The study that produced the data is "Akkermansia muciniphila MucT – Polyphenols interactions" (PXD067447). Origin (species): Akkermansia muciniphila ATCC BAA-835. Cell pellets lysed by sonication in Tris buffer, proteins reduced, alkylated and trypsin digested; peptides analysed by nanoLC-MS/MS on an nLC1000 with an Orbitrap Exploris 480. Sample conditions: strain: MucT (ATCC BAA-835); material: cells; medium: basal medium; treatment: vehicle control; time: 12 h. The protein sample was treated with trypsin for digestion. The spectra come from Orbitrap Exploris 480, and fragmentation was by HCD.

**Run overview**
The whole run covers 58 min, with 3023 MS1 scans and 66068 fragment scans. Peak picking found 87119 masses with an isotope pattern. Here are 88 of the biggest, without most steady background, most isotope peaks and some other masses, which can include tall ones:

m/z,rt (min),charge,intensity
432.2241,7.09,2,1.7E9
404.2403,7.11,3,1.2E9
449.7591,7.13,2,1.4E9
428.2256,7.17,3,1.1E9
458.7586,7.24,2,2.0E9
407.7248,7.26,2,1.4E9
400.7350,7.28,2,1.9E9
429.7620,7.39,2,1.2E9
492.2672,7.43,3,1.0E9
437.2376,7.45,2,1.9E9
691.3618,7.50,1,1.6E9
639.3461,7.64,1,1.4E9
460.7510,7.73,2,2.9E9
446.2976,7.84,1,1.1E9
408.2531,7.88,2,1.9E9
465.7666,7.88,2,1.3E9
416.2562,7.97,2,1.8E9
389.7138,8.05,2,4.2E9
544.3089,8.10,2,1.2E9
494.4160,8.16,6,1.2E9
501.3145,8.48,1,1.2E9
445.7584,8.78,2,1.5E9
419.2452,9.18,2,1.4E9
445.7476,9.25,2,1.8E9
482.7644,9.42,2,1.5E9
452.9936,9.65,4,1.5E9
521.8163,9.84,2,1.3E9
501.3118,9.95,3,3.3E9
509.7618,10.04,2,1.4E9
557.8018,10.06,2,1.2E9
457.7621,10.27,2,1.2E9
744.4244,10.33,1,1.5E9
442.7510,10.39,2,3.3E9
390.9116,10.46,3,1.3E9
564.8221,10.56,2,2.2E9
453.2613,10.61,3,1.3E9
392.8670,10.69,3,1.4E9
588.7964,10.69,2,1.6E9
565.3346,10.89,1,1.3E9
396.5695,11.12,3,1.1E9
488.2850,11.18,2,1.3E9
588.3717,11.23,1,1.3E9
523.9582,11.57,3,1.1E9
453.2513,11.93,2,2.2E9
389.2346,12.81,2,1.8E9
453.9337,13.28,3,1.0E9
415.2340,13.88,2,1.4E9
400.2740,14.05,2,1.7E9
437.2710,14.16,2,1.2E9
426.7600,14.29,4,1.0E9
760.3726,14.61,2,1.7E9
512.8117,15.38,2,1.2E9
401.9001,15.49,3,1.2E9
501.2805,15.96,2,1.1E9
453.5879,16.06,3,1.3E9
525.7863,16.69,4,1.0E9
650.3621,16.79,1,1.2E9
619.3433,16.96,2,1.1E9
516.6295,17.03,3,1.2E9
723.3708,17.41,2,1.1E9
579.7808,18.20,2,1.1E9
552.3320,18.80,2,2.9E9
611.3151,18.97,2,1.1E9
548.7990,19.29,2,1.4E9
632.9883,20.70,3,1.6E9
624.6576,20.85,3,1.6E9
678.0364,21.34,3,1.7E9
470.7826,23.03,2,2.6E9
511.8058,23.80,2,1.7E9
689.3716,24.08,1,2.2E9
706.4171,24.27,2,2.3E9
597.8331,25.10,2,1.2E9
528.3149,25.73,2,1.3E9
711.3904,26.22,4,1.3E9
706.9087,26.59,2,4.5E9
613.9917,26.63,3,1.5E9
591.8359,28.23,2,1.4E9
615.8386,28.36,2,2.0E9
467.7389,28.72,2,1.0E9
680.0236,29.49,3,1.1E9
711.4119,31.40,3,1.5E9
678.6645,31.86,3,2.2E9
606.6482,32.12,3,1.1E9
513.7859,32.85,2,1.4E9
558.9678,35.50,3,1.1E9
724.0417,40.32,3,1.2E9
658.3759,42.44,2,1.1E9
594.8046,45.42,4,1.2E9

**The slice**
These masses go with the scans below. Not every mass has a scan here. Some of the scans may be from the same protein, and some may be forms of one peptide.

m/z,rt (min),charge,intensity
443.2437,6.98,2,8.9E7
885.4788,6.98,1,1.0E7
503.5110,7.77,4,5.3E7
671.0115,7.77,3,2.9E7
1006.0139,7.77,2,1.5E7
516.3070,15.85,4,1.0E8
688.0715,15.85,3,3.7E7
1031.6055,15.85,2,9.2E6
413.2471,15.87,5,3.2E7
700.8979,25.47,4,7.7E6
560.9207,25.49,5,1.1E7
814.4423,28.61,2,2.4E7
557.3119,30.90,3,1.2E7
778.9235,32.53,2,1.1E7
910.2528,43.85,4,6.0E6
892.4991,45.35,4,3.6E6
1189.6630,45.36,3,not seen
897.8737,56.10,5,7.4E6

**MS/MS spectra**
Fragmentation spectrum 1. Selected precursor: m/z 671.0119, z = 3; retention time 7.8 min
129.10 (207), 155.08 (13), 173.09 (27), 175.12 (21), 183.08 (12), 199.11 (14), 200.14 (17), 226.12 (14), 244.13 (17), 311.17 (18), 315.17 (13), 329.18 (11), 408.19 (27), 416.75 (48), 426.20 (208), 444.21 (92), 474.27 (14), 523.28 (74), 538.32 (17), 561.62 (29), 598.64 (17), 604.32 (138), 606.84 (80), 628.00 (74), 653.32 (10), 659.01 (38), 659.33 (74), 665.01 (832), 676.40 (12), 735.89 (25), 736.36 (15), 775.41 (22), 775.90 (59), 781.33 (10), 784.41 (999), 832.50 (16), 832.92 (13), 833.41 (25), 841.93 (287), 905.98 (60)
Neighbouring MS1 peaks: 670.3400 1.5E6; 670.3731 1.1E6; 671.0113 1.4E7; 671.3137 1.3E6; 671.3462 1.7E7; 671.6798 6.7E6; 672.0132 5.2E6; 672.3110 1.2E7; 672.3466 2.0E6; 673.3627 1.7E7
Candidates, best first:
1. EAKDPEEHKDRTVISTR: 0.99
Source protein: Uncharacterized protein (Amuc_0464, B2UNJ0)
Assigned peaks: 175.12: y1 | 676.40: y6 | 832.50: y7 | 416.75: y7++ | 474.27: y8++ | 538.32: y9++ | 606.84: y10++ | 735.89: y12++ | 784.41: y13++ | 841.93: y14++ | 561.62: y14+++ | 905.98: y15++ | 604.32: y15+++ | 628.00: y16+++ | 329.18: b3 | 444.21: b4 | 775.41: y13-H2O++ | 775.90: y13-NH3++ | 832.92: y14-H2O++ | 833.41: y14-NH3++ | 183.08: b2-H2O | 311.17: b3-H2O | 426.20: b4-H2O | 781.33: b7-H2O | 173.09: a2 | 665.01: precursor-H2O+++ | 200.14: int AK | 244.13: int KD | 315.17: int AKD

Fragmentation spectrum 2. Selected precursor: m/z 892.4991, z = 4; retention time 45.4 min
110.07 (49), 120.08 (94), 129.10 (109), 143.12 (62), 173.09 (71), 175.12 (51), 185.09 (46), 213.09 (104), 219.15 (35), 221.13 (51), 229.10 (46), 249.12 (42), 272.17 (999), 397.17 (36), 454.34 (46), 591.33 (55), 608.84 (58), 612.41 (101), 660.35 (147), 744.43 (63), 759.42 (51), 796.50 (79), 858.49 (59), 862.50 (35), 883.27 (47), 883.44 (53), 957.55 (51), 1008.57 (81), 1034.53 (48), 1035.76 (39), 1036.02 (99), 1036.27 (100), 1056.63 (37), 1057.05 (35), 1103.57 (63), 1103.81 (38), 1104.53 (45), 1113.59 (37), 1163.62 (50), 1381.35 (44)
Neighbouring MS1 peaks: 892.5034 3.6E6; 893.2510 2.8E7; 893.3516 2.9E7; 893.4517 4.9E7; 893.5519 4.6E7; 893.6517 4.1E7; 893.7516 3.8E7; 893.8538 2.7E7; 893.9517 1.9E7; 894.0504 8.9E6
Candidates, best first:
1. TALPLAPNIHPTCDLGQVKDAELIVVVVPSVAMR: 0.60
2. anything else: 0.40
Source protein: Glycerol-3-phosphate dehydrogenase [NAD(P)+] (gpsA, B2UQ94), if the peptide is right
Assigned peaks: 175.12: y1 | 660.35: y6 | 759.42: y7 | 858.49: y8 | 957.55: y9 | 1056.63: y10 | 173.09: b2 | 1034.53: b20-NH3++ | 110.07: imm H

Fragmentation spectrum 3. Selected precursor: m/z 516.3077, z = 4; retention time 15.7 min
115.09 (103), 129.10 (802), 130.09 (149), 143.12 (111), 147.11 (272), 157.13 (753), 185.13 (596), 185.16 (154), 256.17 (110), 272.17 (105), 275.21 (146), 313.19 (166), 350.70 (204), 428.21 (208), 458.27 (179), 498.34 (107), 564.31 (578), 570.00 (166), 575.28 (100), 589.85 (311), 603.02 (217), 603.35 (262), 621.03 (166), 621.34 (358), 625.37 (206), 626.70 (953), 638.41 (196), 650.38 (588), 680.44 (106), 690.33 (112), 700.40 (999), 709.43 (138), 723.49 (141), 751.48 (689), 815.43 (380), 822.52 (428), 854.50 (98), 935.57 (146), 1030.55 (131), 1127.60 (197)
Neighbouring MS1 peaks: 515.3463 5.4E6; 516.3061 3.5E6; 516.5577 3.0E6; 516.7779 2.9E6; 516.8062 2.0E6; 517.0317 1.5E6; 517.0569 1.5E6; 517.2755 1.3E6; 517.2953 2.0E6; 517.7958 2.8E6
Candidates, best first:
1. LAAVTRPLLPSKDPAQEKK: 0.99
Source protein: Uncharacterized protein (Amuc_0464, B2UNJ0)
Assigned peaks: 147.11: y1 | 275.21: y2 | 603.35: y5 | 700.40: y6 | 350.70: y6++ | 815.43: y7 | 1030.55: y9 | 1127.60: y10 | 564.31: y10++ | 854.50: y15++ | 570.00: y15+++ | 603.02: y16+++ | 626.70: y17+++ | 650.38: y18+++ | 185.13: b2 | 256.17: b3 | 709.43: b7 | 822.52: b8 | 129.10: y1-H2O | 130.09: y1-NH3 | 157.13: a2 | 313.19: int PSK

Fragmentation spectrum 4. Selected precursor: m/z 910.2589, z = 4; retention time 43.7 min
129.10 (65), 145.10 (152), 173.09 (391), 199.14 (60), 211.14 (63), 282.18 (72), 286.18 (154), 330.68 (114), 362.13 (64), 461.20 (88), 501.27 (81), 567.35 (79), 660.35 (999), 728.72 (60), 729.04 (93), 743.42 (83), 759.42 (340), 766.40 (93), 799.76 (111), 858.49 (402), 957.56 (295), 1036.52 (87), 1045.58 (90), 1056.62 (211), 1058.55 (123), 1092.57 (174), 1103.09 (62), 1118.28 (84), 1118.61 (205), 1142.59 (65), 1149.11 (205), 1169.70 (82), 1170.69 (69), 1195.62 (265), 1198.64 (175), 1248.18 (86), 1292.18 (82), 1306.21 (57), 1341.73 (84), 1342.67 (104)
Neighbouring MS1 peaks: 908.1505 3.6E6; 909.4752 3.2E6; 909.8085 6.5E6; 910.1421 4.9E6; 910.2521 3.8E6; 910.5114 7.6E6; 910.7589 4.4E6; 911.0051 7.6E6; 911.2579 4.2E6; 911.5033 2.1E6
Candidates, best first:
1. TALPLAPNIHPTC(+71.04)DLGQVKDAELIVVVVPSVAMR: 0.30
2. anything else: 0.70
Source protein: Glycerol-3-phosphate dehydrogenase [NAD(P)+] (gpsA, B2UQ94), if the peptide is right
Assigned peaks: 660.35: y6 | 330.68: y6++ | 759.42: y7 | 858.49: y8 | 957.56: y9 | 1056.62: y10 | 1169.70: y11 | 1118.28: y31+++ | 173.09: b2 | 286.18: b3 | 567.35: b6 | 1248.18: y23-H2O++ | 145.10: a2 | 199.14: int VV | 211.14: int LP | 282.18: int ALP | 1118.61: y31+++ 13C

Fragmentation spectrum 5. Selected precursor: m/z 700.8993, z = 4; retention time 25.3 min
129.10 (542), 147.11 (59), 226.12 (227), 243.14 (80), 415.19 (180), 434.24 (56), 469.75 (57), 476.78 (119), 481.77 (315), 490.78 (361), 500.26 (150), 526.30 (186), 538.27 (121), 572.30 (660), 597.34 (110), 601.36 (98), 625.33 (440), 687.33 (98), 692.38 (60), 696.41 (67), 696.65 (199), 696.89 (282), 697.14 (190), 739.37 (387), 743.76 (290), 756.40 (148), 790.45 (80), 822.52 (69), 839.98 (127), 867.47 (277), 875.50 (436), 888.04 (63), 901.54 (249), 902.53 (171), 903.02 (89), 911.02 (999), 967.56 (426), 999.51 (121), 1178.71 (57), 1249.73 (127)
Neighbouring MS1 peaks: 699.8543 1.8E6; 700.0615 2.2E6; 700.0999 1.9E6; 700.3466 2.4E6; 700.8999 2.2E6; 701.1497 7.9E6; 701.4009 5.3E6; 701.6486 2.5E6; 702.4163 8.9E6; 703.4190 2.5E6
Candidates, best first:
1. REEPINKLAAVTRPLLPSKDPAQEK: 0.99
Source protein: Uncharacterized protein (Amuc_0464, B2UNJ0)
Assigned peaks: 147.11: y1 | 572.30: y5 | 687.33: y6 | 999.51: y9 | 500.26: y9++ | 790.45: y14++ | 839.98: y15++ | 875.50: y16++ | 911.02: y17++ | 967.56: y18++ | 415.19: b3 | 625.33: b5 | 739.37: b6 | 867.47: b7 | 434.24: b7++ | 490.78: b8++ | 526.30: b9++ | 901.54: b16++ | 601.36: b16+++ | 743.76: b20+++ | 129.10: y1-H2O | 481.77: b8-H2O++ | 597.34: a5 | 243.14: int NK

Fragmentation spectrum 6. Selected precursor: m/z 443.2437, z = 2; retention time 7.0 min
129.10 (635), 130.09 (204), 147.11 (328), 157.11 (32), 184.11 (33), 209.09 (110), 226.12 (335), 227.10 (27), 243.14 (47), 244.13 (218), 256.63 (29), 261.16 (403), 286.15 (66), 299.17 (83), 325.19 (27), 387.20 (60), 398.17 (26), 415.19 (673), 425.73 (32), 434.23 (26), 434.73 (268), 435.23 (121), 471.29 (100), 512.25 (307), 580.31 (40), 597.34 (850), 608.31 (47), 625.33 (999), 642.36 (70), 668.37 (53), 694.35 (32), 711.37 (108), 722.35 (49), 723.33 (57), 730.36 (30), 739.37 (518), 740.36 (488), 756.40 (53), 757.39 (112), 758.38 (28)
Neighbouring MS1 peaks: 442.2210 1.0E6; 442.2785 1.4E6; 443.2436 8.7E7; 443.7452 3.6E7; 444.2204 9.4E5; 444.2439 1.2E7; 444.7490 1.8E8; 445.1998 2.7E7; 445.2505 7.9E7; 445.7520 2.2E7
Relative to scan 5, this peptide measures about 1915.10 Da lighter. Recurring here: scan 5's b3, b5, b6 and y1.
Candidates, best first:
1. REEPINK: 0.99
Source protein: Uncharacterized protein (Amuc_0464, B2UNJ0)
Assigned peaks: 147.11: y1 | 261.16: y2 | 471.29: y4 | 286.15: b2 | 415.19: b3 | 512.25: b4 | 256.63: b4++ | 625.33: b5 | 739.37: b6 | 129.10: y1-H2O | 130.09: y1-NH3 | 243.14: y2-H2O | 244.13: y2-NH3 | 711.37: y6-H2O | 398.17: b3-NH3 | 608.31: b5-NH3 | 722.35: b6-NH3 | 387.20: a3 | 597.34: a5 | 434.23: precursor-H2O++ | 434.73: precursor-NH3++ | 209.09: int EP-H2O | 227.10: int EP | 325.19: int PIN

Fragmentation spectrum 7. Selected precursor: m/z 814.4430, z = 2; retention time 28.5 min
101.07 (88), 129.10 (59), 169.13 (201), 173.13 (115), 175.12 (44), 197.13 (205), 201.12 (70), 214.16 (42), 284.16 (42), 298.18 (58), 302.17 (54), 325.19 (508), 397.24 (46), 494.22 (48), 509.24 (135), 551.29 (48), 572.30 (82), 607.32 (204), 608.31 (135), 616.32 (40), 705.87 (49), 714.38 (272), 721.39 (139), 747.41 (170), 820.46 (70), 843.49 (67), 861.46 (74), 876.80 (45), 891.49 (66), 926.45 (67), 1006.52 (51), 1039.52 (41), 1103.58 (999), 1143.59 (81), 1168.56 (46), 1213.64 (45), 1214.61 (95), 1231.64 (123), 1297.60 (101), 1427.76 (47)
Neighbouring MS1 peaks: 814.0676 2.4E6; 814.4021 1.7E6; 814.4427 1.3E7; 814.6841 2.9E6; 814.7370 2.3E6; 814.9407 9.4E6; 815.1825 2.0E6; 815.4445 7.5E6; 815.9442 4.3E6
Candidates, best first:
1. SLPVQPDAVIVSC(+71.04)TK: 0.70
2. anything else: 0.30
Source protein: Glycerol-3-phosphate dehydrogenase [NAD(P)+] (gpsA, B2UQ94), if the peptide is right
Assigned peaks: 509.24: y4 | 608.31: y5 | 721.39: y6 | 820.46: y7 | 891.49: y8 | 1006.52: y9 | 1103.58: y10 | 1231.64: y11 | 616.32: y11++ | 1427.76: y13 | 714.38: y13++ | 201.12: b2 | 298.18: b3 | 397.24: b4 | 129.10: y1-H2O | 1214.61: y11-NH3 | 607.32: y11-H2O++ | 705.87: y13-NH3++ | 173.13: a2 | 169.13: int PV-CO | 197.13: int PV | 325.19: int PVQ | 101.07: imm Q

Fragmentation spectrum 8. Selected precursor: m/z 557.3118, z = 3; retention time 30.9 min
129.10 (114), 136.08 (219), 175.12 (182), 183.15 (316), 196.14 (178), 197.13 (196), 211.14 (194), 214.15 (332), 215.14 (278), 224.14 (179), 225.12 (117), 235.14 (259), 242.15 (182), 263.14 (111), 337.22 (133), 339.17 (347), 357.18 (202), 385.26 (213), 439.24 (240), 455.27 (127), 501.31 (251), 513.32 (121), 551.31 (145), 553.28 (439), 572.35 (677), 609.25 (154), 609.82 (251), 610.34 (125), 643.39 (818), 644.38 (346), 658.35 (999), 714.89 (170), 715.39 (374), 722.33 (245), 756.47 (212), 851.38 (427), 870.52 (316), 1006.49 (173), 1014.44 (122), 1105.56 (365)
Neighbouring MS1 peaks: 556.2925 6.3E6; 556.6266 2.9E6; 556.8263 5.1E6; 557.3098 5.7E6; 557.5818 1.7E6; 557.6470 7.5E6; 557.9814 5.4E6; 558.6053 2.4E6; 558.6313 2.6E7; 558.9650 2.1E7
Candidates, best first:
1. QILPIVN(-17.03)GHAMQPLR: 0.70
2. anything else: 0.30
Source protein: Uncharacterized protein (Amuc_0464, B2UNJ0), if the peptide is right
Assigned peaks: 175.12: y1 | 385.26: y3 | 513.32: y4 | 715.39: y6 | 1006.49: y9 | 1105.56: y10 | 553.28: y10++ | 609.82: y11++ | 658.35: y12++ | 439.24: y12+++ | 714.89: y13++ | 242.15: b2 | 224.14: b2-H2O | 225.12: b2-NH3 | 337.22: b3-H2O | 214.15: a2 | 551.31: precursor-H2O+++ | 183.15: int LP-CO | 211.14: int LP

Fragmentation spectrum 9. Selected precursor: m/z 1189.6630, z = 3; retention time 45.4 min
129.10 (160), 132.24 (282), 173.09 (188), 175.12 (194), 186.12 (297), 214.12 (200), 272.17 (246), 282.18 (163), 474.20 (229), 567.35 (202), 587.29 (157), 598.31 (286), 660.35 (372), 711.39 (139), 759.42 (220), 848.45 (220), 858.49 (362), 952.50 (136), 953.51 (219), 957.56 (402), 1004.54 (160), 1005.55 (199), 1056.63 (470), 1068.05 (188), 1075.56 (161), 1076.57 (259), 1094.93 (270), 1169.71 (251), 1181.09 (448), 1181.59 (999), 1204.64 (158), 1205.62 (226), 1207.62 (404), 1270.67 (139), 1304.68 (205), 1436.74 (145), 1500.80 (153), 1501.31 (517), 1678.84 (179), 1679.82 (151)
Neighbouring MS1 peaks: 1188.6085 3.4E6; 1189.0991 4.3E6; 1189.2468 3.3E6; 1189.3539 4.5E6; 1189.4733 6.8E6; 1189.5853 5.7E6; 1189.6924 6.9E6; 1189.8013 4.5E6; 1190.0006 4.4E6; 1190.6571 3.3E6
Candidates, best first:
1. TALPLAPNIHPTCDLGQVKDAELIVVVVPSVAMR: 0.90
Source protein: Glycerol-3-phosphate dehydrogenase [NAD(P)+] (gpsA, B2UQ94)
Assigned peaks: 175.12: y1 | 660.35: y6 | 759.42: y7 | 858.49: y8 | 957.56: y9 | 1056.63: y10 | 1169.71: y11 | 1500.80: y28++ | 173.09: b2 | 567.35: b6 | 282.18: int ALP | 1501.31: y28++ 13C
Probable co-eluting peptide: MINDLINQMVEAGVHLGHQTR (2+, m/z 1188.60): 474.20: b4 | 587.29: b5 | 598.31: y5 | 711.39: y6 | 848.45: y7 | 1004.54: y9

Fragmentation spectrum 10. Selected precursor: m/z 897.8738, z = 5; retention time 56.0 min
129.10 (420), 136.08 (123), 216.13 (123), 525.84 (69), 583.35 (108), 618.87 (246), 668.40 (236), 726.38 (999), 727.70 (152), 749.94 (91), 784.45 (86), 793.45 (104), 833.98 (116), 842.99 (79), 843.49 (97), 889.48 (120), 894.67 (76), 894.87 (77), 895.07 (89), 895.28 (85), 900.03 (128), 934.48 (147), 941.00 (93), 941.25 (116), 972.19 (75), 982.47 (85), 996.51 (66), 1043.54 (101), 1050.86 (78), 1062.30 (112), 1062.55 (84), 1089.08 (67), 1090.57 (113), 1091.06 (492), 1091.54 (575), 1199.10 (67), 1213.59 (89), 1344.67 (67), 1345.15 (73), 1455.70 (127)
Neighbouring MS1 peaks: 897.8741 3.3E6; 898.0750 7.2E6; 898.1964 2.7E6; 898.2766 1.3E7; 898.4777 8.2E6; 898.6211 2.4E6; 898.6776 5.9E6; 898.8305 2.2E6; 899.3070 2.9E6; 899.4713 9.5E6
Candidates, best first:
1. KLEVRTPLIDAVYSVLYESKPPMEALAELMTRDPRPELD: 0.90
Source protein: Glycerol-3-phosphate dehydrogenase [NAD(P)+] (gpsA, B2UQ94)
Assigned peaks: 726.38: y6 | 727.70: y19+++ | 1050.86: y27+++ | 525.84: b9++ | 583.35: b10++ | 618.87: b11++ | 668.40: b12++ | 749.94: b13++ | 793.45: b14++ | 842.99: b15++ | 784.45: b14-H2O++ | 833.98: b15-H2O++ | 216.13: int SK | 136.08: imm Y | 843.49: b15++ 13C

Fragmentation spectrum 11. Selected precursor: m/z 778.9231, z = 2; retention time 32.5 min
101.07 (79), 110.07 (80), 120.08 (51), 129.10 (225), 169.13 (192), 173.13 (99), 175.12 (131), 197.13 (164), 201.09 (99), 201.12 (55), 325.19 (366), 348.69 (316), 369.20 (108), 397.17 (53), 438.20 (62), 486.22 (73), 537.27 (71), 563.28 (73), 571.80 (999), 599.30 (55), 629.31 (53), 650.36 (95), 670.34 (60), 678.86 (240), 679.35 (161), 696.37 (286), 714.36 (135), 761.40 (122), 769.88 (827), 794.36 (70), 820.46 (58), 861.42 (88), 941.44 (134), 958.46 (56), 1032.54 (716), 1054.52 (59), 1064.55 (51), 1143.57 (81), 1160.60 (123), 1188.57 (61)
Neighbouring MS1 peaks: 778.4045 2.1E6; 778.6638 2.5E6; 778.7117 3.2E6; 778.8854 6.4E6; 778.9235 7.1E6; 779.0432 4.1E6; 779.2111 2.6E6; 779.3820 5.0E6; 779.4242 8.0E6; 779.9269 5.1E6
Candidates, best first:
1. SLPVQPDAVIVSCTK: 0.99
Source protein: Glycerol-3-phosphate dehydrogenase [NAD(P)+] (gpsA, B2UQ94)
Assigned peaks: 438.20: y4 | 537.27: y5 | 650.36: y6 | 820.46: y8 | 1032.54: y10 | 1160.60: y11 | 678.86: y13++ | 201.12: b2 | 129.10: y1-H2O | 1143.57: y11-NH3 | 571.80: y11-H2O++ | 670.34: y13-NH3++ | 173.13: a2 | 325.19: int PVQ | 101.07: imm Q

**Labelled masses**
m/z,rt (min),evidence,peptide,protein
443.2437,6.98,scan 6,REEPINK,Uncharacterized protein (B2UNJ0)
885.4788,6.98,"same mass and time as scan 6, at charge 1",REEPINK,Uncharacterized protein (B2UNJ0)
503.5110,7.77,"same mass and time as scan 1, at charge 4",EAKDPEEHKDRTVISTR,Uncharacterized protein (B2UNJ0)
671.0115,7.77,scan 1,EAKDPEEHKDRTVISTR,Uncharacterized protein (B2UNJ0)
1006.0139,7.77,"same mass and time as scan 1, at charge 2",EAKDPEEHKDRTVISTR,Uncharacterized protein (B2UNJ0)
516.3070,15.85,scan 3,LAAVTRPLLPSKDPAQEKK,Uncharacterized protein (B2UNJ0)
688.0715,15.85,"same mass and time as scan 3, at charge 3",LAAVTRPLLPSKDPAQEKK,Uncharacterized protein (B2UNJ0)
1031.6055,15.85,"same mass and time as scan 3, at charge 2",LAAVTRPLLPSKDPAQEKK,Uncharacterized protein (B2UNJ0)
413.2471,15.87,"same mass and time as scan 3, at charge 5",LAAVTRPLLPSKDPAQEKK,Uncharacterized protein (B2UNJ0)
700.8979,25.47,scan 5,REEPINKLAAVTRPLLPSKDPAQEK,Uncharacterized protein (B2UNJ0)
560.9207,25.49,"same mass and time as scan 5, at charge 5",REEPINKLAAVTRPLLPSKDPAQEK,Uncharacterized protein (B2UNJ0)
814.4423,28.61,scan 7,SLPVQPDAVIVSC(+71.04)TK (uncertain),"gpsA, if the peptide is right"
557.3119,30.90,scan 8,QILPIVN(-17.03)GHAMQPLR (uncertain),"Uncharacterized protein (B2UNJ0), if the peptide is right"
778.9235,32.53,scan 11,SLPVQPDAVIVSCTK,gpsA
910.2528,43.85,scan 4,TALPLAPNIHPTC(+71.04)DLGQVKDAELIVVVVPSVAMR (only a guess),"gpsA, if the peptide is right"
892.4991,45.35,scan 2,TALPLAPNIHPTCDLGQVKDAELIVVVVPSVAMR (uncertain),"gpsA, if the peptide is right"
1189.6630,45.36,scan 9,TALPLAPNIHPTCDLGQVKDAELIVVVVPSVAMR,gpsA
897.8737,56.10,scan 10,KLEVRTPLIDAVYSVLYESKPPMEALAELMTRDPRPELD,gpsA

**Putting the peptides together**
- Scans 1, 3, 5 and 6: 4 peptides of Uncharacterized protein (Amuc_0464, B2UNJ0). These scans cover residues 163-205 of its 209 residues. Scan 8 may belong here too.
- Scans 9, 10 and 11: 3 peptides of Glycerol-3-phosphate dehydrogenase [NAD(P)+] (gpsA, B2UQ94). These scans cover residues 56-89, 97-111 and 298-336 of its 336 residues. Scans 2, 4 and 7 may belong here too.